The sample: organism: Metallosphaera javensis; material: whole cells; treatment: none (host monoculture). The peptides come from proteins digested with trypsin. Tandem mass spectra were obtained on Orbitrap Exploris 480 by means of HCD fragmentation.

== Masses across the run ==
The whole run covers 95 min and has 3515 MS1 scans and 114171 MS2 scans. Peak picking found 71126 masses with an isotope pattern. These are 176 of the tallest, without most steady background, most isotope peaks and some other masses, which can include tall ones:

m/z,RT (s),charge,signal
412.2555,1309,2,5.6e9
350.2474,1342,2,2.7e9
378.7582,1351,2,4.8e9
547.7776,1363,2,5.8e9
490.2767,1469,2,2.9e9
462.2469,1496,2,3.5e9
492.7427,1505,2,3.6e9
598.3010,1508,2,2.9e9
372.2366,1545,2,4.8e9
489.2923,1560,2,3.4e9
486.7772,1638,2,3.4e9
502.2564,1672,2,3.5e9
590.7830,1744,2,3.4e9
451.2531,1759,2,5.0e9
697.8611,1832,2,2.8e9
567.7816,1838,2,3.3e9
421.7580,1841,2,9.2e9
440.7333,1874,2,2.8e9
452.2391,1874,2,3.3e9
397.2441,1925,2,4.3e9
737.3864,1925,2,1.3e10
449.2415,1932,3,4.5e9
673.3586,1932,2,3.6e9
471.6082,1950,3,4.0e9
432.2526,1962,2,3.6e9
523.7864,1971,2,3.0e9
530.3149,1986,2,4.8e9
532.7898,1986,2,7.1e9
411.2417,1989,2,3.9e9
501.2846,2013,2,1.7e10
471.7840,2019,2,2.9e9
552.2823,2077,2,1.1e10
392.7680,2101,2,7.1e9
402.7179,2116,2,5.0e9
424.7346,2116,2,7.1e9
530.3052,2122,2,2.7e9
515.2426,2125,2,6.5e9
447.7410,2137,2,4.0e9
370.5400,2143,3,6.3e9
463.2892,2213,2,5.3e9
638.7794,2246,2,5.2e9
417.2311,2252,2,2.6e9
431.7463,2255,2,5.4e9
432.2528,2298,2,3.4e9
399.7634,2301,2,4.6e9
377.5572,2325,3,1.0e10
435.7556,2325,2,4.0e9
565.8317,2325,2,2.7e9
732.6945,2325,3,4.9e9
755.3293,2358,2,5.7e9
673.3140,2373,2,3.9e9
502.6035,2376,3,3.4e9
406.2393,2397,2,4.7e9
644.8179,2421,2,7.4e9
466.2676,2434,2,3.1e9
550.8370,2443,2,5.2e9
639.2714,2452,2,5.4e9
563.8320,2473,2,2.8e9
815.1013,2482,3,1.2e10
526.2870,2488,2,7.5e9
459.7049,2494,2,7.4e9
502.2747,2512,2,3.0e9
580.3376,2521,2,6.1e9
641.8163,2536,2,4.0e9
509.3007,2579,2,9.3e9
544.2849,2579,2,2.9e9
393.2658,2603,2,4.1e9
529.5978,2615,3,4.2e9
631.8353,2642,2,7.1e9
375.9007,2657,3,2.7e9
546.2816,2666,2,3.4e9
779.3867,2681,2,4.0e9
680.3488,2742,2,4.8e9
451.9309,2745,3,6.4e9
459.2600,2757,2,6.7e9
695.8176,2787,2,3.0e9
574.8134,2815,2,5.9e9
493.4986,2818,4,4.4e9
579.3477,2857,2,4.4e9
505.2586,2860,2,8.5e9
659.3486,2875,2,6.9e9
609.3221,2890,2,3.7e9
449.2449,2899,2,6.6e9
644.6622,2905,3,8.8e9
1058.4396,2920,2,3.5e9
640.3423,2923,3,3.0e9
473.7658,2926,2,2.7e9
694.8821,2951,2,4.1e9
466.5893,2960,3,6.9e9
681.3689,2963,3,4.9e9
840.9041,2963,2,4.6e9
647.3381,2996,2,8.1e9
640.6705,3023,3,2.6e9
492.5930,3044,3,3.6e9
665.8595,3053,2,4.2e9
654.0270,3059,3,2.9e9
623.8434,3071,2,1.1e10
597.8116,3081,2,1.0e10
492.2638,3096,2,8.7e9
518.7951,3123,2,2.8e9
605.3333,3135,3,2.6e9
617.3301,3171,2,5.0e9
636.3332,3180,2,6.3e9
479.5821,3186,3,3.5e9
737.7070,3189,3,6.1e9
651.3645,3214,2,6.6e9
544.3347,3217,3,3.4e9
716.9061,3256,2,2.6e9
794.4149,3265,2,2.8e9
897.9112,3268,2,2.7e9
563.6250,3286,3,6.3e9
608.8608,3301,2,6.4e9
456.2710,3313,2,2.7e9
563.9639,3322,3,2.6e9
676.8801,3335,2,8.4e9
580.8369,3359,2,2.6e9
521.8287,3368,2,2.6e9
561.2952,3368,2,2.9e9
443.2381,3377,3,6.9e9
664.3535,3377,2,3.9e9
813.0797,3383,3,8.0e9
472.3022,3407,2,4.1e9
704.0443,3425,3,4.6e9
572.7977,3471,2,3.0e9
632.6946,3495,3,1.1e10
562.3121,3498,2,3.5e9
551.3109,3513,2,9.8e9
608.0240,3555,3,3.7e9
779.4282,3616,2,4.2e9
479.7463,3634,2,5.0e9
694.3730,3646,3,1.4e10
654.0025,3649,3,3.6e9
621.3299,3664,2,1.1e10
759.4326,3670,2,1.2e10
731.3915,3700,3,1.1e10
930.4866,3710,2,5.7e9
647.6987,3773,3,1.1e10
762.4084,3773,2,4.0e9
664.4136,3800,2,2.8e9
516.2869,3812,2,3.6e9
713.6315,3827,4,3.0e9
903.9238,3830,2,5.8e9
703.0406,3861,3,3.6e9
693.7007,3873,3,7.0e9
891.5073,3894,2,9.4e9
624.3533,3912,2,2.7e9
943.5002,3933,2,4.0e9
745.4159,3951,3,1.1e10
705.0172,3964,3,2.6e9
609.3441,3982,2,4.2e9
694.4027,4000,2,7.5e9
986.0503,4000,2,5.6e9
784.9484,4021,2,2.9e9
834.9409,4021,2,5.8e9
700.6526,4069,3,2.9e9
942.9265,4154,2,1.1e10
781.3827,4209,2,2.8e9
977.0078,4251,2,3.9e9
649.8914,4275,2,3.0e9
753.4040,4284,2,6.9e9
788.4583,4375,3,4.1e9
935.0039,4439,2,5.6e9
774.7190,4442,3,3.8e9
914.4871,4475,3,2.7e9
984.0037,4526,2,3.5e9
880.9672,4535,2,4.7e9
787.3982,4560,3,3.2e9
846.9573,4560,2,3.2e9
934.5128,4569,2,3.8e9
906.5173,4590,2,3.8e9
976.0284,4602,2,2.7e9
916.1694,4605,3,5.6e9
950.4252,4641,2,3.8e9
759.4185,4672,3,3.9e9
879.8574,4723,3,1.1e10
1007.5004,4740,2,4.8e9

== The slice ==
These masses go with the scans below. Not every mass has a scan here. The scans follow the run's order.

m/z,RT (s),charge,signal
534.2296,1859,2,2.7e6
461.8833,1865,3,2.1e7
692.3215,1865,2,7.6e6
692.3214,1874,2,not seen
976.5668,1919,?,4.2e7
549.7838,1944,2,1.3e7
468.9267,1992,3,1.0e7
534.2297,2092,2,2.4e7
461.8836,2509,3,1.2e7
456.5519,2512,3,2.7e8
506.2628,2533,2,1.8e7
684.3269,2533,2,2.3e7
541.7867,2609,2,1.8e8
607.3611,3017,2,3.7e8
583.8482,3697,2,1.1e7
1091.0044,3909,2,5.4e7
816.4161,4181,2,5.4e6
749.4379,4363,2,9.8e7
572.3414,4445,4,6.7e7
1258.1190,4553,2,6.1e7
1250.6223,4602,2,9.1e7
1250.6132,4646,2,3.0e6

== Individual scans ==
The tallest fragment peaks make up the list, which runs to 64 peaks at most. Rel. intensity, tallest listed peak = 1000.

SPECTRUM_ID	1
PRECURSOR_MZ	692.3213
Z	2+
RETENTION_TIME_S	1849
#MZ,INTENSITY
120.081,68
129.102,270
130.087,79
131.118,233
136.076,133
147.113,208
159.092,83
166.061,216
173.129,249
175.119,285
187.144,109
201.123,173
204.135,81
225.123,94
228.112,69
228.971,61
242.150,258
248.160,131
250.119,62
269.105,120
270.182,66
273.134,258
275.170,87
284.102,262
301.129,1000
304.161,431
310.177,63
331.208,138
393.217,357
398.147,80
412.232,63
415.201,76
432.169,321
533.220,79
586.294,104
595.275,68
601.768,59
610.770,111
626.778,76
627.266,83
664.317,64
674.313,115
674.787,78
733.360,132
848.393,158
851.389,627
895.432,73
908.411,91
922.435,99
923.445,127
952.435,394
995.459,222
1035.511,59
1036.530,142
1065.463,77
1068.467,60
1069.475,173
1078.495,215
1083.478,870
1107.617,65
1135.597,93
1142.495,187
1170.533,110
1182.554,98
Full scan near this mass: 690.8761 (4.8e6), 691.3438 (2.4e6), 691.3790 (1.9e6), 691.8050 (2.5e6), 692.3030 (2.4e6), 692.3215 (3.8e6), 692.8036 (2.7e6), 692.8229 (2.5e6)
Suggested sequence: LQM[+15.9949]FDFSSHAGK
ID confidence: 99%
Competing matches: none close
Fragment matches: Imm-F at 120.081, y1-H2O at 129.102, y1-NH3 at 130.087, y1 at 147.113, y2 at 204.135, b2-NH3 at 225.123, b2 at 242.150, y3 at 275.170, y4 at 412.232, y6 at 586.294, y11-H2O^2 at 626.778, y11-NH3^2 at 627.266, y7 at 733.360, y8 at 848.393, b8-CH4SO at 908.411, y9 at 995.459, y10-CH4SO at 1078.495, y10 at 1142.495
Apparently also in the isolation window: YHMTPFSTDER, charge 2, m/z 692.30; its peaks: y1 at 175.119, b2 at 301.129, y2 at 304.161, b3 at 432.169, b4 at 533.220, y7 at 851.389, y8 at 952.435, y9 at 1083.478

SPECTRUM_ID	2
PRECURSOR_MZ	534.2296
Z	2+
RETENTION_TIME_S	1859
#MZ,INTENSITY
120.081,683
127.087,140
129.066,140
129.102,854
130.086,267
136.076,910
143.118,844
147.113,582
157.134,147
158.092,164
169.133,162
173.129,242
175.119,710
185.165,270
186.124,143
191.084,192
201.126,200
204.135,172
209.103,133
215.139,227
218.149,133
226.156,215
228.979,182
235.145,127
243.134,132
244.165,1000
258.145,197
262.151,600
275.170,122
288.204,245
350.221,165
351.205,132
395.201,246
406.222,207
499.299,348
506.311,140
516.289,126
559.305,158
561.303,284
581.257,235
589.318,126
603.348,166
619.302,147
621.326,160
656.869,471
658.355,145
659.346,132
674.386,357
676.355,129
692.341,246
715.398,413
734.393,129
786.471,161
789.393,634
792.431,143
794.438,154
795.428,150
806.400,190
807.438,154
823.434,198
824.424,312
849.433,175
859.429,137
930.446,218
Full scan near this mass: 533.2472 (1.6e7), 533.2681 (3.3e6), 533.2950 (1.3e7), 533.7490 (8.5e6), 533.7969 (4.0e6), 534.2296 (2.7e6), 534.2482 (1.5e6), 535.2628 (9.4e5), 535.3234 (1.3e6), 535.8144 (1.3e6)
Suggested sequence: EEDLDDFGK
ID confidence: 90%
Competing matches: none close
Fragment matches: Imm-F at 120.081, y1-H2O at 129.102, y1-NH3 at 130.086, y1 at 147.113, y2-H2O at 186.124, y2 at 204.135, y3 at 351.205, y5 at 581.257

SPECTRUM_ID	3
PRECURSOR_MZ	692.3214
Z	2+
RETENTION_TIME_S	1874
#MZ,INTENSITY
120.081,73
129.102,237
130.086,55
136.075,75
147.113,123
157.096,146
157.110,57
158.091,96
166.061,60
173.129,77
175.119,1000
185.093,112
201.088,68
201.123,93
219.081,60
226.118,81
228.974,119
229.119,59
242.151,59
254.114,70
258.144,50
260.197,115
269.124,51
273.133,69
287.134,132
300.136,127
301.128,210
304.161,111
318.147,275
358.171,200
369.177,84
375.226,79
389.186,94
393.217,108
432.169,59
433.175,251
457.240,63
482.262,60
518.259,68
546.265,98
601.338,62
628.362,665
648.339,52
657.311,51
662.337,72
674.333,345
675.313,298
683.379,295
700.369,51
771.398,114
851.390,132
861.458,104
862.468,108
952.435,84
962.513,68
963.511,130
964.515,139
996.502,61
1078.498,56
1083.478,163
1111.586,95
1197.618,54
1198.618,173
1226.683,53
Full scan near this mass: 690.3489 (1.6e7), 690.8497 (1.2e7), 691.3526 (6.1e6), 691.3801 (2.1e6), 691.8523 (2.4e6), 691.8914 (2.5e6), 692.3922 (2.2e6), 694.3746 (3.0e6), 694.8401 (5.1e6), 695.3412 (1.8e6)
Suggested sequence: LQM[+15.9949]FDFSSHAGK
ID confidence: 90%
Competing matches: none close
Fragment matches: Imm-F at 120.081, y1-H2O at 129.102, y1-NH3 at 130.086, y1 at 147.113, b2 at 242.151, y3-NH3 at 258.144, b3 at 389.186, y10-CH4SO at 1078.498

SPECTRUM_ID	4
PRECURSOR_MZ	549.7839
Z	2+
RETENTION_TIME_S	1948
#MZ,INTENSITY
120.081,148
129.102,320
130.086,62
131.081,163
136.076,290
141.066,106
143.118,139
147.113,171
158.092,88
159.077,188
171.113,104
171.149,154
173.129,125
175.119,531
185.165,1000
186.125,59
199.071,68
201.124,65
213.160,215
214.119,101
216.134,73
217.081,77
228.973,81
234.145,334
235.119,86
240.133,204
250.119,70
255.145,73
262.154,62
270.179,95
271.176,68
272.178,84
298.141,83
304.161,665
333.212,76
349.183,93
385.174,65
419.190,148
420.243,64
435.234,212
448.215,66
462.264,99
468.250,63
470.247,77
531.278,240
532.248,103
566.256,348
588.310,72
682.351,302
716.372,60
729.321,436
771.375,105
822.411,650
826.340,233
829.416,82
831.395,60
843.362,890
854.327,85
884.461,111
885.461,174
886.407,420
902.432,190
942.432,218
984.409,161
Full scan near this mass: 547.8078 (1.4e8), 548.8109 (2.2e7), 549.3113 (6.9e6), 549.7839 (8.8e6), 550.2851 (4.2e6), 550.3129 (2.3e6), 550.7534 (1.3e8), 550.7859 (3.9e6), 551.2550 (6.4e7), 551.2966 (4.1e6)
Suggested sequence: VIGM[+15.9949]GYLSSR
ID confidence: 99%
Competing matches: none close
Fragment matches: Imm-Y at 136.076, y1-NH3 at 158.092, y1 at 175.119, a2 at 185.165, b2 at 213.160, y2 at 262.154, b3 at 270.179, y5-H2O^2 at 304.161, y3 at 349.183, y4 at 462.264, y6 at 682.351, y8-CH4SO at 822.411, y8 at 886.407

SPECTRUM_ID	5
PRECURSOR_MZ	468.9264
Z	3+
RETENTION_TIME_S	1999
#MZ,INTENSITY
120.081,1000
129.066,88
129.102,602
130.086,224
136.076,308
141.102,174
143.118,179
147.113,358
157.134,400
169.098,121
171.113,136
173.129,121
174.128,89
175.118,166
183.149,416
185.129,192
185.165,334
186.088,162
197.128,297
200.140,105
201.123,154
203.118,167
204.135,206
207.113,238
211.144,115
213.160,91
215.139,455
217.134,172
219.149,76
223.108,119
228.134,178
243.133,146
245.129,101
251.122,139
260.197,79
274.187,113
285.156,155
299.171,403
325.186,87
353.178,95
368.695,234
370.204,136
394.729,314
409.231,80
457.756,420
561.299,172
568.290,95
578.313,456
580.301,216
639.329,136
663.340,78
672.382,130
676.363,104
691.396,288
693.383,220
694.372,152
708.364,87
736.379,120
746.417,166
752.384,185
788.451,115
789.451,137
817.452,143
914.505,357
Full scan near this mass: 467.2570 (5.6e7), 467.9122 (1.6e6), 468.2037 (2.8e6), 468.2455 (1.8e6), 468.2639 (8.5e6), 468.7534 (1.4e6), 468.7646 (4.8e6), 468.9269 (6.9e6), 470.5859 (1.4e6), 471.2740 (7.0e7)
Suggested sequence: IVFMPAGKSAEVR
ID confidence: 99%
Competing matches: none close
Fragment matches: Imm-F at 120.081, y1 at 175.118, a2 at 185.165, b2 at 213.160, y2 at 274.187, y8^2 at 409.231, y9^2 at 457.756, y5 at 561.299, y7 at 746.417, y8 at 817.452, y9 at 914.505

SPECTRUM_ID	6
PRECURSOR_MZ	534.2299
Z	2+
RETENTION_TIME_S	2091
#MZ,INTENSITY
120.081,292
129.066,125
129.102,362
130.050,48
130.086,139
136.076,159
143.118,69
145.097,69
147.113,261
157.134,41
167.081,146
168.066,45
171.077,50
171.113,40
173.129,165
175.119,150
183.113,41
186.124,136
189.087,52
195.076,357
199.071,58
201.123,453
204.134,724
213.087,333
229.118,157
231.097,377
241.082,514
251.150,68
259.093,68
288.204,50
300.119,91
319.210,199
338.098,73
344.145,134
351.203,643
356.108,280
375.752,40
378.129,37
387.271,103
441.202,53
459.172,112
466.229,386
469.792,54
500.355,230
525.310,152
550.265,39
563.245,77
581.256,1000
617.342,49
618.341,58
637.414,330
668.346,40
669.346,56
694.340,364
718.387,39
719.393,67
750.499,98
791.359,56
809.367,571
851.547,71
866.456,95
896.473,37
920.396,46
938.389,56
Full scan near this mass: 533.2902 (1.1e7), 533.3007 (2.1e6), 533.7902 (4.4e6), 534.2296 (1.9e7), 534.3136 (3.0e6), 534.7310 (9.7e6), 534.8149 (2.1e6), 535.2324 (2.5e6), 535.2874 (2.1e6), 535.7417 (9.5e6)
Same precursor as scan 2, but 4 min later. Recurring here: scan 2's y1, y2, y3 and y5.
Suggested sequence: EEDLDDFGK
ID confidence: 99%
Competing matches: none close
Fragment matches: Imm-F at 120.081, y1-H2O at 129.102, y1-NH3 at 130.086, y1 at 147.113, y2-H2O at 186.124, int DL-CO at 201.123, y2 at 204.134, int DL at 229.118, a2 at 231.097, b2-H2O at 241.082, b2 at 259.093, int DLD at 344.145, y3 at 351.203, b3-H2O at 356.108, int DDF at 378.129, int DLDD at 459.172, y4 at 466.229, y5-H2O at 563.245, y5 at 581.256, y6 at 694.340, y7-H2O at 791.359, y7 at 809.367, y8-H2O at 920.396

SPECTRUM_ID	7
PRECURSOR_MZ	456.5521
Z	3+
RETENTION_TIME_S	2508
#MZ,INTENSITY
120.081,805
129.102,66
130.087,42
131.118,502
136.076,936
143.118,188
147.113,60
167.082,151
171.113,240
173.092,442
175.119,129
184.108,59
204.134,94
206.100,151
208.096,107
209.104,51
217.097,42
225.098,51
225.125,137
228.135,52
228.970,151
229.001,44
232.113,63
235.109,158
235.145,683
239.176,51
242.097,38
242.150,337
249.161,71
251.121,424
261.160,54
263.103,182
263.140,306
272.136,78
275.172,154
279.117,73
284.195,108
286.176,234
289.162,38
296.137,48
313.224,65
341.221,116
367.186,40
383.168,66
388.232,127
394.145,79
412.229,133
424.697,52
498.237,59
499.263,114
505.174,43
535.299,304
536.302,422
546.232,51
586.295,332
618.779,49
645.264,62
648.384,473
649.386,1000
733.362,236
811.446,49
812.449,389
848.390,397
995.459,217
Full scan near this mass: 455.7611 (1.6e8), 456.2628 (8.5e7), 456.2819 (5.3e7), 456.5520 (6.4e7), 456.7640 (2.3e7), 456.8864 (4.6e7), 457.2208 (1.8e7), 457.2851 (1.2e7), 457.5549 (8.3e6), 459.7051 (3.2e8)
Against scan 1, the neutral mass is about 15.99 Da lighter. Recurring here: that scan's y1, y2, y3, y4, y6, y7, y8 and y9.
Suggested sequence: LQMFDFSSHAGK
ID confidence: 99%
Competing matches: none close
Fragment matches: Imm-F at 120.081, y1-H2O at 129.102, y1-NH3 at 130.087, y1 at 147.113, y2 at 204.134, b2-NH3 at 225.125, b2 at 242.150, y3 at 275.172, int SHA at 296.137, y7^2 at 367.186, int SSHA at 383.168, int MFD at 394.145, y4 at 412.229, y8^2 at 424.697, y9^2 at 498.237, y5 at 499.263, y6 at 586.295, y11-H2O^2 at 618.779, y7 at 733.362, y8 at 848.390, y9 at 995.459
Apparently also in the isolation window: VYLFVNR, charge 2, m/z 455.76; its peaks: y1 at 175.119, b2 at 263.140, y2 at 289.162, y3 at 388.232, y4 at 535.299, y5 at 648.384, y6 at 811.446

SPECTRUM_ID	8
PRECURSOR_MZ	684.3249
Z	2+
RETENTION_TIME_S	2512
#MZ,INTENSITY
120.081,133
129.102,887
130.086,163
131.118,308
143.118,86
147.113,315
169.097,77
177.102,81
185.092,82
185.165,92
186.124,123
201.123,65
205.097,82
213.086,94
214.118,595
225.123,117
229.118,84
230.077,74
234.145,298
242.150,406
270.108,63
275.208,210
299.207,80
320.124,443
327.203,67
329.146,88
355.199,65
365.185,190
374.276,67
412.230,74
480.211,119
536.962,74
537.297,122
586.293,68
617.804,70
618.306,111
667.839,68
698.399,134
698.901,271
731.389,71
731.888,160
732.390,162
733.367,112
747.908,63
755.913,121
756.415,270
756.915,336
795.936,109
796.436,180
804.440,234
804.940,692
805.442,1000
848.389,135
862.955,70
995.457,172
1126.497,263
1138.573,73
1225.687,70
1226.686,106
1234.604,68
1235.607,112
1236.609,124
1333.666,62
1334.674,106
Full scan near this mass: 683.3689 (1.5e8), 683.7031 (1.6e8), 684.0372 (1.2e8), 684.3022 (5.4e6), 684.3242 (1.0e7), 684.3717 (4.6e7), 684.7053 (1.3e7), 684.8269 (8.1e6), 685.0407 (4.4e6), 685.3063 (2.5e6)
Same neutral mass as scan 7, at another charge and at about the same time. Recurring here: that scan's b2, y1, y4, y6, y7, y8 and y9.
Suggested sequence: LQMFDFSSHAGK
ID confidence: 99%
Competing matches: none close
Fragment matches: Imm-F at 120.081, y1-H2O at 129.102, y1-NH3 at 130.086, y1 at 147.113, y2-H2O at 186.124, b2-NH3 at 225.123, b2 at 242.150, y4 at 412.230, y6 at 586.293, y7 at 733.367, y8 at 848.389, y9 at 995.457, y10 at 1126.497

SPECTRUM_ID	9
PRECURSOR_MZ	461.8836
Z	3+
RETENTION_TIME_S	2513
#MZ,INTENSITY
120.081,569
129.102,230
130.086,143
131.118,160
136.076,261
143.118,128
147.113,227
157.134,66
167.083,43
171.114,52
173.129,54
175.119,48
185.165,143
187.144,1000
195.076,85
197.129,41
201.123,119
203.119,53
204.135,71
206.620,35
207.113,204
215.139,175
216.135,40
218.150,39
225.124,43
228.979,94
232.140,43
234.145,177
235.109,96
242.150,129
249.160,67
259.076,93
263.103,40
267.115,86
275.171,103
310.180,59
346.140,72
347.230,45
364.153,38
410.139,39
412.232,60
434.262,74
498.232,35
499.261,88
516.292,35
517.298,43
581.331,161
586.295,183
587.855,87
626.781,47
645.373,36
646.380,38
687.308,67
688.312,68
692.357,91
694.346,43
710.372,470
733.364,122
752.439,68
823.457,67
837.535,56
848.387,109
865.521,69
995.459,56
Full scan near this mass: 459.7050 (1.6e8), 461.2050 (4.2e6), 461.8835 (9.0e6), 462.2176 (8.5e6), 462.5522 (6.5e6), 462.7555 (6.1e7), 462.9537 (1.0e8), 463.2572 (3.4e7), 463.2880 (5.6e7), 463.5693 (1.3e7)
Same neutral mass as scan 1, in a different charge state, but 11 min later. Recurring here: scan 1's y1, y2, y3, y4, y6, y7, y8 and y9.
Suggested sequence: LQM[+15.9949]FDFSSHAGK
ID confidence: 99%
Competing matches: none close
Fragment matches: Imm-F at 120.081, y1-H2O at 129.102, y1-NH3 at 130.086, y1 at 147.113, y2 at 204.135, y4^2 at 206.620, b2-NH3 at 225.124, b2 at 242.150, y3 at 275.171, int M[+15.9949]FD at 410.139, y4 at 412.232, y9^2 at 498.232, y5 at 499.261, y6 at 586.295, y11-H2O^2 at 626.781, y7 at 733.364, y8 at 848.387, y9 at 995.459

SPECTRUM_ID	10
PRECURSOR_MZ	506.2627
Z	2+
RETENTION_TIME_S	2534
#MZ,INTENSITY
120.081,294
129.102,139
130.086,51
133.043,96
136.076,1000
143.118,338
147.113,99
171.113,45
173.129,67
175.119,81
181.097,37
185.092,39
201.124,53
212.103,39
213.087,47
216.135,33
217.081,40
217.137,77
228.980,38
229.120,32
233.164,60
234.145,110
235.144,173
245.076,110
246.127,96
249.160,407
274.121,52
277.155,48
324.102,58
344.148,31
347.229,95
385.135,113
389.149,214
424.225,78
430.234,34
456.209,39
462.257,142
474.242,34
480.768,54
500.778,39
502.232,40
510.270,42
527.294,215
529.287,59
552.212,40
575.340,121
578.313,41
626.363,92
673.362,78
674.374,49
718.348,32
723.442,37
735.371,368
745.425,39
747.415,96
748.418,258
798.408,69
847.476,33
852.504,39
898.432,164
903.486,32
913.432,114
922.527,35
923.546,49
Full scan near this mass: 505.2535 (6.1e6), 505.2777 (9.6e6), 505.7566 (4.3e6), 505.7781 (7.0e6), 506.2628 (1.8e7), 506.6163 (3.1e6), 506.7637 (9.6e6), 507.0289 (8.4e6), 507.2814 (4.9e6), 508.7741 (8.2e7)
Suggested sequence: LYC[+57.0215]IDLSK
ID confidence: 99%
Competing matches: none close
Fragment matches: y1-H2O at 129.102, y1-NH3 at 130.086, Imm-C(cam) at 133.043, Imm-Y at 136.076, y1 at 147.113, y2-H2O at 216.135, y2 at 234.145, a2 at 249.160, b2 at 277.155, y3 at 347.229, int C[+57.0215]ID at 389.149, y4 at 462.257, int C[+57.0215]IDL at 502.232, int YC[+57.0215]ID at 552.212, y5 at 575.340, y6-NH3 at 718.348, y6 at 735.371, y7 at 898.432

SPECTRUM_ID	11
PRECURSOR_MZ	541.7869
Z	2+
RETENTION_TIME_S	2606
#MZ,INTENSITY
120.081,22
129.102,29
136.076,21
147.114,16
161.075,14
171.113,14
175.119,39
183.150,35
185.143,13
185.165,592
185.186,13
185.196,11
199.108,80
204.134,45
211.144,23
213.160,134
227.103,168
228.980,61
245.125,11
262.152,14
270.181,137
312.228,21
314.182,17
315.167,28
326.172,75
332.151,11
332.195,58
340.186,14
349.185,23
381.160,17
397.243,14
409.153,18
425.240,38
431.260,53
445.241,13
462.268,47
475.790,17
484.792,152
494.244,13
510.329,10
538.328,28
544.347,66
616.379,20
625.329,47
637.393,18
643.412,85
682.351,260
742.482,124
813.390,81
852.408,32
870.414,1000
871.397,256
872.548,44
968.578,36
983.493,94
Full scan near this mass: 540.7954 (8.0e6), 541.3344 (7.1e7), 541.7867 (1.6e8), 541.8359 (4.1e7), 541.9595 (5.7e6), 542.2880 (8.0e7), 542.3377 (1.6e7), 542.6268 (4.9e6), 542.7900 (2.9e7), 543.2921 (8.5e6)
Compared with scan 4, the neutral mass is about 15.99 Da lighter. The peaks in common include that scan's b2, b3, y1, y2, y3, y4 and y6. Moved by the same mass: that scan's y8 to 870.414.
Suggested sequence: VIGMGYLSSR
ID confidence: 99%
Competing matches: none close
Fragment matches: Imm-Y at 136.076, int IG at 171.113, y1 at 175.119, a2 at 185.165, b2 at 213.160, y2-NH3 at 245.125, y2 at 262.152, b3 at 270.181, y3-NH3 at 332.151, y3 at 349.185, int GMGY at 409.153, y4-NH3 at 445.241, y4 at 462.268, y5 at 625.329, y6 at 682.351, y7 at 813.390, y8-H2O at 852.408, y8 at 870.414, y9 at 983.493

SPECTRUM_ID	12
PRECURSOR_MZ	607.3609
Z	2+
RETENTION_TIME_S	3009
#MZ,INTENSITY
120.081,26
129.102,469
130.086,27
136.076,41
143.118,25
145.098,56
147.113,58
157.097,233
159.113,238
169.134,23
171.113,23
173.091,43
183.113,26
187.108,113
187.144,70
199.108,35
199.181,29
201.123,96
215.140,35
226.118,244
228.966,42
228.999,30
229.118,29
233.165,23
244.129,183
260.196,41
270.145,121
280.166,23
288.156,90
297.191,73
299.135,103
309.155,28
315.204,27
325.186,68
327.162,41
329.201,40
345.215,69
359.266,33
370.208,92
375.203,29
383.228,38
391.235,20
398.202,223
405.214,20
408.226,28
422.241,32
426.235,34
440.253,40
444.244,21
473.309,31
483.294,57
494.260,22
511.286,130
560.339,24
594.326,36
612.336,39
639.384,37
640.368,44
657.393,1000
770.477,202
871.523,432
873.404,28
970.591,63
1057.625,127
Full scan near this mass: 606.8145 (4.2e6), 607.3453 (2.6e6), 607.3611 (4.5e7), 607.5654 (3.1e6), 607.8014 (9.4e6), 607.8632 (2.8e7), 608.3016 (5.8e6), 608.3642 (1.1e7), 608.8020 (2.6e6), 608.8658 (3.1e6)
Suggested sequence: GVSVTIPSNVLK
ID confidence: 99%
Competing matches: none close
Fragment matches: a2 at 129.102, y1-NH3 at 130.086, y1 at 147.113, b2 at 157.097, int VS-CO at 159.113, int VT-H2O at 183.113, int VS at 187.108, int TI-CO at 187.144, int VT at 201.123, int TI at 215.140, b3-H2O at 226.118, b3 at 244.129, y2 at 260.196, int SVT-H2O at 270.145, int SVT at 288.156, int PSN at 299.135, b4-H2O at 325.186, y6^2 at 329.201, y3 at 359.266, int PSNV at 398.202, b5-H2O at 426.235, b5 at 444.244, y4 at 473.309, int PSNVL at 511.286, y5 at 560.339, y6-H2O at 639.384, y6-NH3 at 640.368, y6 at 657.393, y7 at 770.477, y8 at 871.523, y9 at 970.591, y10 at 1057.625

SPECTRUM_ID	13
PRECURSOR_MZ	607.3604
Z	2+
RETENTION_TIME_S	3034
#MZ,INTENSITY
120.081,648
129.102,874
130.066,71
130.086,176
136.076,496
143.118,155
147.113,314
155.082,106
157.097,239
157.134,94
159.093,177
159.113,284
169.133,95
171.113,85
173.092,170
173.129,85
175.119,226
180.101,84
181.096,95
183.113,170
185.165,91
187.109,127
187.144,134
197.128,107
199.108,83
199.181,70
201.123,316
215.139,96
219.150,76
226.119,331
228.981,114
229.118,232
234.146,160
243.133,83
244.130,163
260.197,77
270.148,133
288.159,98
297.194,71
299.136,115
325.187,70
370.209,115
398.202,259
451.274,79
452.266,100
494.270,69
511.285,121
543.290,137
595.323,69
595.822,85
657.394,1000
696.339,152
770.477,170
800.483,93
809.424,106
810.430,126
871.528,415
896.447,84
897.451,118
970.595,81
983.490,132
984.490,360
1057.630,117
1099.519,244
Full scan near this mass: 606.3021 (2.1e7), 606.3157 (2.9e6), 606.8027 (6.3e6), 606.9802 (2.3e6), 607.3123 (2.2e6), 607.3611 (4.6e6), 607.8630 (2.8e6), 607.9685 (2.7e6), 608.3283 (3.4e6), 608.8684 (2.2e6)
The same precursor as scan 12 and at about the same time. Recurring here: scan 12's b3, y1, y2, y6, y7, y8, y9 and y10.
Suggested sequence: GVSVTIPSNVLK
ID confidence: 99%
Competing matches: none close
Fragment matches: a2 at 129.102, y1-NH3 at 130.086, y1 at 147.113, b2 at 157.097, b3-H2O at 226.119, b3 at 244.130, y2 at 260.197, int PSN at 299.136, b4-H2O at 325.187, int PSNV at 398.202, int PSNVL at 511.285, y6 at 657.394, y7 at 770.477, y8 at 871.528, y9 at 970.595, y10 at 1057.630

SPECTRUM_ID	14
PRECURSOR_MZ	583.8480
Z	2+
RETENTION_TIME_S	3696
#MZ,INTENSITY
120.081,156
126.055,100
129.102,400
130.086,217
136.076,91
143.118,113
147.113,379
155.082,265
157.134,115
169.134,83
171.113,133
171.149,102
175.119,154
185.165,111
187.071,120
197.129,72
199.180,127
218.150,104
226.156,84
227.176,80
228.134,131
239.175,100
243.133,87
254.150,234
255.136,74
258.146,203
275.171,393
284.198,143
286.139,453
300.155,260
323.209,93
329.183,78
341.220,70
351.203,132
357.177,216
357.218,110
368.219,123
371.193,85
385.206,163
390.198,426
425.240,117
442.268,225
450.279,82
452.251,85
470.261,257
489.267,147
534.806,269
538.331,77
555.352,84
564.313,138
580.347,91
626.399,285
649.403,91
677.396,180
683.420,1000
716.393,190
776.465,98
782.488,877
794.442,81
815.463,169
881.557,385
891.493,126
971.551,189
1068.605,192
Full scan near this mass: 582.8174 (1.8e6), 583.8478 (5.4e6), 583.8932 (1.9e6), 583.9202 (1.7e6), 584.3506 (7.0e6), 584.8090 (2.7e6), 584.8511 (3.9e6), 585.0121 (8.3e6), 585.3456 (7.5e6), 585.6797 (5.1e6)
Suggested sequence: N[+0.9840]GIVVGPILQR
ID confidence: 98%
Competing matches: none close
Fragment matches: y1 at 175.119, int VGP at 254.150, a3 at 258.146, b3 at 286.139, b4 at 385.206, y5 at 626.399, y6 at 683.420, y7 at 782.488, y8 at 881.557

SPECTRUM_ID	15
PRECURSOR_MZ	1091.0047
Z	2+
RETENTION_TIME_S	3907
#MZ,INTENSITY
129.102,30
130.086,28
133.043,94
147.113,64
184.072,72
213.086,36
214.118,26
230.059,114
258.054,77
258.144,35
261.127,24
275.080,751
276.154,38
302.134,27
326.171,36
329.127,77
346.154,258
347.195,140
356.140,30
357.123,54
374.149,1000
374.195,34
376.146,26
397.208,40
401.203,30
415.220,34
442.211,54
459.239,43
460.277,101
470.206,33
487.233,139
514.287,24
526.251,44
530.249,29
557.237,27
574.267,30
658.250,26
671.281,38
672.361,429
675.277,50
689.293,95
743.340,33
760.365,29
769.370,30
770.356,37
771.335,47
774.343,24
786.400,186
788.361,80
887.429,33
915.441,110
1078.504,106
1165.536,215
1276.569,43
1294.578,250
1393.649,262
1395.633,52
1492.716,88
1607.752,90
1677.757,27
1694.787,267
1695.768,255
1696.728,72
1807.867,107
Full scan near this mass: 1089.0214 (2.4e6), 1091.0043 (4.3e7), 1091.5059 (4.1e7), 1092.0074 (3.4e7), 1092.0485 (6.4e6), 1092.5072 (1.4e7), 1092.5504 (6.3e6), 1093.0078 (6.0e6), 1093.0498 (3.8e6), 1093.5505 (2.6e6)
Suggested sequence: C[+57.0215]NVISDVVESYENPDIAEK
ID confidence: 99%
Competing matches: none close
Fragment matches: y1-H2O at 129.102, y1-NH3 at 130.086, a1 at 133.043, y1 at 147.113, int PD at 213.086, int NV at 214.118, b2-NH3 at 258.054, y2-H2O at 258.144, b2 at 275.080, y2 at 276.154, int SDV at 302.134, int PDI at 326.171, a3 at 346.154, y3 at 347.195, b3-H2O at 356.140, b3-NH3 at 357.123, b3 at 374.149, int PDIA at 397.208, int SDVV at 401.203, int VISD at 415.220, a4 at 459.239, y4 at 460.277, b4-NH3 at 470.206, b4 at 487.233, int PDIAE at 526.251, b5-NH3 at 557.237, b5 at 574.267, b6-H2O at 671.281, y6 at 672.361, b6 at 689.293, a7 at 760.365, y7-NH3 at 769.370, b7-H2O at 770.356, b7-NH3 at 771.335, y7 at 786.400, b7 at 788.361, b8 at 887.429, y8 at 915.441, y9 at 1078.504, y10 at 1165.536, y11-H2O at 1276.569, y11 at 1294.578, y12 at 1393.649, y13 at 1492.716, y14 at 1607.752, y15-NH3 at 1677.757, y15 at 1694.787, y16 at 1807.867

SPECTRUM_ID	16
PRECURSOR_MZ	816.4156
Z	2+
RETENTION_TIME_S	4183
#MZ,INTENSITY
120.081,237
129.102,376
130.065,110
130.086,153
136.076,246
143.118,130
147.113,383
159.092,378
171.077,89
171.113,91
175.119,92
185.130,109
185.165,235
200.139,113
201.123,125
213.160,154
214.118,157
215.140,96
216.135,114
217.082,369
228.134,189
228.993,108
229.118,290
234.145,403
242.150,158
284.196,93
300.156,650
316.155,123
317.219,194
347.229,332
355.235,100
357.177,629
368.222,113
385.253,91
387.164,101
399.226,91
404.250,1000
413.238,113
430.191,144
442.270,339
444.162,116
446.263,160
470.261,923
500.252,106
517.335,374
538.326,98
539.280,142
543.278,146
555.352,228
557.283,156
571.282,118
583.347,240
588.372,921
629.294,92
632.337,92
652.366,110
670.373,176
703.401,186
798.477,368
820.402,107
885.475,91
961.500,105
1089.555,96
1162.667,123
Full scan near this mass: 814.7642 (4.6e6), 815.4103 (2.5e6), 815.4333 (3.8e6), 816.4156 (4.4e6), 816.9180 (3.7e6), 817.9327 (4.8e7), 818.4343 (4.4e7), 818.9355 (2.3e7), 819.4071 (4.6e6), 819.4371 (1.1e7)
Suggested sequence: TDVNLQELAW[+15.9949]EAVK
ID confidence: 40%
Competing matches: none close
Fragment matches: y1-H2O at 129.102, y1-NH3 at 130.086, y1 at 147.113, Imm-W at 159.092, b2 at 217.082, b3 at 316.155, y3 at 317.219, b4 at 430.191, y4 at 446.263, b5 at 543.278, y8 at 961.500, y9 at 1089.555

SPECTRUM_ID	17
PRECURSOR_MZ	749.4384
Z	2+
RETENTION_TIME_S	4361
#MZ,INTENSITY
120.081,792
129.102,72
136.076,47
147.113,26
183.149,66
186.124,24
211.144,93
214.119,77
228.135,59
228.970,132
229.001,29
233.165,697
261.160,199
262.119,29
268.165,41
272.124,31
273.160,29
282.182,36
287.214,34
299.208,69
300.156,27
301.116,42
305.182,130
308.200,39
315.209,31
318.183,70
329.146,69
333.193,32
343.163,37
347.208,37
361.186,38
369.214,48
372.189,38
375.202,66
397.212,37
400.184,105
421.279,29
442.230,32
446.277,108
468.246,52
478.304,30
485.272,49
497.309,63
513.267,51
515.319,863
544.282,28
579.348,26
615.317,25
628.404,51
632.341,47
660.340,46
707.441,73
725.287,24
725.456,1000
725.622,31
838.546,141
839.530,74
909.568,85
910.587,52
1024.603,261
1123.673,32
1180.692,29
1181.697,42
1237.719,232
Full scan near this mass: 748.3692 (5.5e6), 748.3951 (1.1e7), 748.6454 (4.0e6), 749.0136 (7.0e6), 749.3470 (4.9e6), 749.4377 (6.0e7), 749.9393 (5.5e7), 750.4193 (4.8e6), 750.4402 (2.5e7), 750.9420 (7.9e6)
Suggested sequence: FLGGVDAIPLPLGTK
ID confidence: 99%
Competing matches: none close
Fragment matches: Imm-F at 120.081, y1-H2O at 129.102, y1 at 147.113, int IP-CO at 183.149, int IP at 211.144, int GGV at 214.119, int LGG at 228.135, a2 at 233.165, b2 at 261.160, int PLG at 268.165, int GVD at 272.124, int AIP at 282.182, int DAI at 300.156, y3 at 305.182, int PLP at 308.200, b3 at 318.183, int GGVD at 329.146, int GVDA at 343.163, a4 at 347.208, int PLGT at 369.214, b4 at 375.202, int IPLP at 421.279, int PLPLG at 478.304, y5-H2O at 497.309, y5 at 515.319, int PLPLGT at 579.348, y6 at 628.404, a7 at 632.341, b7 at 660.340, y7-H2O at 707.441, y7 at 725.456, y8 at 838.546, y9 at 909.568, y10 at 1024.603, y11 at 1123.673, y12 at 1180.692, y12 isotope at 1181.697, y13 at 1237.719

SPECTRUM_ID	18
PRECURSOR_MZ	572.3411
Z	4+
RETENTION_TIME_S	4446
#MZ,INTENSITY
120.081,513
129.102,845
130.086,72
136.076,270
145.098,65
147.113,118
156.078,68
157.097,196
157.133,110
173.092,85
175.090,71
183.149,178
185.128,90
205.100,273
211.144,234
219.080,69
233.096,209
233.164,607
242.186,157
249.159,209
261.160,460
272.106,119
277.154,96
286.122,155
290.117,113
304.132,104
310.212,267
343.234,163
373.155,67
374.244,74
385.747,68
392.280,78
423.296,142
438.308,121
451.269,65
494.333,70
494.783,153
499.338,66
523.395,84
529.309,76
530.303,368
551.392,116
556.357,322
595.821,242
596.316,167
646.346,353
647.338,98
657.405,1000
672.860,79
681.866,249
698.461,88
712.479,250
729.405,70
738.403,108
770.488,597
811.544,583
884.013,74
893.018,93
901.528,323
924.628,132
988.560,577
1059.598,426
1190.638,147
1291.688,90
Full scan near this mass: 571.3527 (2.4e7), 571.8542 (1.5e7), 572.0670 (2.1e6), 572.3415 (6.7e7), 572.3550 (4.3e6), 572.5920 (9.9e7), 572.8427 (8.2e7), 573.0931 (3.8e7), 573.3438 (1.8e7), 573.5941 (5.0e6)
Suggested sequence: no confident match

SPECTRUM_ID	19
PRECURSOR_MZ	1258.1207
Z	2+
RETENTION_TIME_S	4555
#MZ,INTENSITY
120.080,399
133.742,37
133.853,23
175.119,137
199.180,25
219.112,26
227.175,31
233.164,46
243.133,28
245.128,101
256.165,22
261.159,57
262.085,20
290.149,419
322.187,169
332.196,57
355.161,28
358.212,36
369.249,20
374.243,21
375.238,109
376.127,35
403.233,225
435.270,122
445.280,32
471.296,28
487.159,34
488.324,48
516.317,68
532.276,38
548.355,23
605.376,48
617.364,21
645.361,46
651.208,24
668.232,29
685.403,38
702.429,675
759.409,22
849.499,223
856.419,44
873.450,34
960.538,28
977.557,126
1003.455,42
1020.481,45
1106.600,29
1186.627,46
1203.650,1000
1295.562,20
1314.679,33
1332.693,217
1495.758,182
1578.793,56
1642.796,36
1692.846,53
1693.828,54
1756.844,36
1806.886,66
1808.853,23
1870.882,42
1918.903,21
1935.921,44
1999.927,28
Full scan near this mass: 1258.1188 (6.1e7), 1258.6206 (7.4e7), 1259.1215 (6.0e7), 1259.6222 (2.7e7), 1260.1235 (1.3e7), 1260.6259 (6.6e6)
Suggested sequence: AAFLLENNM[+15.9949]YEPEQFPGLIFR
ID confidence: 99%
Competing matches: none close
Fragment matches: Imm-F at 120.080, y1 at 175.119, int LL-CO at 199.180, int AF at 219.112, int LL at 227.175, int FL-CO at 233.164, int LE at 243.133, int FP at 245.128, int FL at 261.159, int NM[+15.9949] at 262.085, b3 at 290.149, y2 at 322.187, int AFL at 332.196, int PEQ at 355.161, int FLL at 374.243, a4 at 375.238, int NNM[+15.9949] at 376.127, b4 at 403.233, y3 at 435.270, int AFLL at 445.280, a5 at 488.324, b5 at 516.317, y4 at 548.355, y5 at 605.376, a6 at 617.364, b6 at 645.361, y6-NH3 at 685.403, y6 at 702.429, b7 at 759.409, y7 at 849.499, b8-NH3 at 856.419, b8 at 873.450, y8-NH3 at 960.538, y8 at 977.557, b9-NH3 at 1003.455, b9 at 1020.481, y9 at 1106.600, y10-NH3 at 1186.627, y10 at 1203.650, b11-NH3 at 1295.562, y11-H2O at 1314.679, y11 at 1332.693, y12 at 1495.758, y13-CH4SO at 1578.793, y13 at 1642.796, y14-CH4SO at 1692.846, y14 at 1756.844, y15-CH4SO at 1806.886, y15 at 1870.882, y16-CH4SO at 1935.921, y16 at 1999.927

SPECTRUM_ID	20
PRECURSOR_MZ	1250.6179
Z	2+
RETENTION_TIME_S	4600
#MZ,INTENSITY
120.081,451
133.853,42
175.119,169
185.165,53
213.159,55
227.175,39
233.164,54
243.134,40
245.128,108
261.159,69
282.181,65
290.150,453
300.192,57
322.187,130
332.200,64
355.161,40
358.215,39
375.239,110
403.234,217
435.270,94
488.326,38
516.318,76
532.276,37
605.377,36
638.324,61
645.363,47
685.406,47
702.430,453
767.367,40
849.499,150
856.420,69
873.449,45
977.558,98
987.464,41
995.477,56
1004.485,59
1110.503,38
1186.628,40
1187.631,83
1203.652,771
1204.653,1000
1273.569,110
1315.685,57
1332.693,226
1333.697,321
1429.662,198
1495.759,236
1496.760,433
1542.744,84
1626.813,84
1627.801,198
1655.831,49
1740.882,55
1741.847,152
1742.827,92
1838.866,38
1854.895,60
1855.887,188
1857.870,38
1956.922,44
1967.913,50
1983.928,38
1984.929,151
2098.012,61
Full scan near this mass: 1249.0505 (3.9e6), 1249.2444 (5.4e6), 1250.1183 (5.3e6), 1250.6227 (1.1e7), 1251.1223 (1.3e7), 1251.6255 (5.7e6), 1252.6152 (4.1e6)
Suggested sequence: unassigned

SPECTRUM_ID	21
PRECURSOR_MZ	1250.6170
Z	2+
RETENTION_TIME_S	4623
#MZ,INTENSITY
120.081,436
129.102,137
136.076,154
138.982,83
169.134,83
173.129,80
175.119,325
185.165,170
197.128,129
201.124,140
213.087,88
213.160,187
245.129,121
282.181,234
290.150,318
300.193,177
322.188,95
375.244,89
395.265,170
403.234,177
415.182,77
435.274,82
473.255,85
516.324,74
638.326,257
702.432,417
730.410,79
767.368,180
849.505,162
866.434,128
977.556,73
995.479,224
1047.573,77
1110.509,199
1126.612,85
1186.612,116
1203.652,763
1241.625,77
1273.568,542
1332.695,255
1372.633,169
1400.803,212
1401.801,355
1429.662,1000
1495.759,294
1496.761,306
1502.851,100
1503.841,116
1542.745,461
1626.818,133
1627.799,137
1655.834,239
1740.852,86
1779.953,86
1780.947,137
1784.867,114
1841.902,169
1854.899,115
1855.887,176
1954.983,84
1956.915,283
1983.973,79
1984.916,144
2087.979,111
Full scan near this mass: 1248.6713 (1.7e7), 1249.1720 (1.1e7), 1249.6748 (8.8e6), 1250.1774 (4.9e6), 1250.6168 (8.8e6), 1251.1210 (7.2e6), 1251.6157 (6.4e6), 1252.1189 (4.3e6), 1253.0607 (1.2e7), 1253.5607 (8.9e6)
Against scan 19, the neutral mass is about 15.01 Da lighter. The peaks in common include scan 19's y2, y3, y6, y7, y8, y10, y11 and y12. Moved by the same mass: scan 19's y15 to 1855.887, y16 to 1984.916.
Suggested sequence: AAFLLEN[+0.9840]NMYEPEQFPGLIFR
ID confidence: 90%
Competing matches: AAFLLENN[+0.9840]MYEPEQFPGLIFR (5%)
Fragment matches under the best match: Imm-F at 120.081, Imm-Y at 136.076, y1 at 175.119, b3 at 290.150, y2 at 322.188, b4 at 403.234, y3 at 435.274, b5 at 516.324, y6 at 702.432, y7 at 849.505, y8 at 977.556, y10 at 1203.652, p-H2O^2 at 1241.625, y11 at 1332.695, y12 at 1495.759, y12 isotope at 1496.761, y13 at 1626.818, y14 at 1740.852, y15 at 1855.887, y16 at 1984.916

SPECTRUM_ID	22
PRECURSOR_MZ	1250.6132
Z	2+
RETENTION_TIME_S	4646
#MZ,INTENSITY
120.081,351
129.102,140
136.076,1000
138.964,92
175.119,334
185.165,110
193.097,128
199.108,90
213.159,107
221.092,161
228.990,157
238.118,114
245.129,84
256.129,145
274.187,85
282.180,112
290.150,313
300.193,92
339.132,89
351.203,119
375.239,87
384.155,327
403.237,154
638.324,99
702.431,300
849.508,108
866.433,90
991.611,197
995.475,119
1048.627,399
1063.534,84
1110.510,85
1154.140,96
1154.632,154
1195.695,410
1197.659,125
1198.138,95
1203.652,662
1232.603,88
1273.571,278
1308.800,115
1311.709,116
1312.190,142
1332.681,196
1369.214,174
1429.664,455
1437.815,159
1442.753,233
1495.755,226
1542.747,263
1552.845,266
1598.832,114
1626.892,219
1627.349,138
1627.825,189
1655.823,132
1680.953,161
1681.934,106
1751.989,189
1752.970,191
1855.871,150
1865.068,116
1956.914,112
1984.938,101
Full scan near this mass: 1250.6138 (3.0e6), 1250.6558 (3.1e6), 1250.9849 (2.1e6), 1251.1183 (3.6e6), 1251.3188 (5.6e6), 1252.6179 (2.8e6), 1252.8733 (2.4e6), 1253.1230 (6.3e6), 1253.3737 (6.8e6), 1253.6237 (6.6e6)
The same precursor as scan 21 and at about the same time. Recurring here: that scan's y1, y6, y7, y10, y11, y12, y15 and y16.
Suggested sequence: AAFLLEN[+0.9840]NMYEPEQFPGLIFR
ID confidence: 55%
Competing matches: AAFLLENN[+0.9840]MYEPEQFPGLIFR (40%)
Fragment matches under the best match: Imm-F at 120.081, Imm-Y at 136.076, y1 at 175.119, b3 at 290.150, a4 at 375.239, b4 at 403.237, y6 at 702.431, y7 at 849.508, y10 at 1203.652, y11 at 1332.681, y12 at 1495.755, y15 at 1855.871, y16 at 1984.938

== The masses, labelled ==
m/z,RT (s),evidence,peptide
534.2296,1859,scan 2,EEDLDDFGK
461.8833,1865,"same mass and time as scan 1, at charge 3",LQM[+15.9949]FDFSSHAGK
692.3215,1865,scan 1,LQM[+15.9949]FDFSSHAGK
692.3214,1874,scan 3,LQM[+15.9949]FDFSSHAGK
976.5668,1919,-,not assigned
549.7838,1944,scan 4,VIGM[+15.9949]GYLSSR
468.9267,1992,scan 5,IVFMPAGKSAEVR
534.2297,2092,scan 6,EEDLDDFGK
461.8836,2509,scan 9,LQM[+15.9949]FDFSSHAGK
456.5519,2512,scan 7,LQMFDFSSHAGK
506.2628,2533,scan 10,LYC[+57.0215]IDLSK
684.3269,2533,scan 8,LQMFDFSSHAGK
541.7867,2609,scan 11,VIGMGYLSSR
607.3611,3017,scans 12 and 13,GVSVTIPSNVLK
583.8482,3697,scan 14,N[+0.9840]GIVVGPILQR
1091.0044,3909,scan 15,C[+57.0215]NVISDVVESYENPDIAEK
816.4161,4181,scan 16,TDVNLQELAW[+15.9949]EAVK (only a guess)
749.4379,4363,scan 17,FLGGVDAIPLPLGTK
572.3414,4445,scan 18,not assigned
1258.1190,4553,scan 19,AAFLLENNM[+15.9949]YEPEQFPGLIFR
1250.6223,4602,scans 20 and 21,AAFLLEN[+0.9840]NMYEPEQFPGLIFR (site uncertain)
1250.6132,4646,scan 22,AAFLLEN[+0.9840]NMYEPEQFPGLIFR (site uncertain)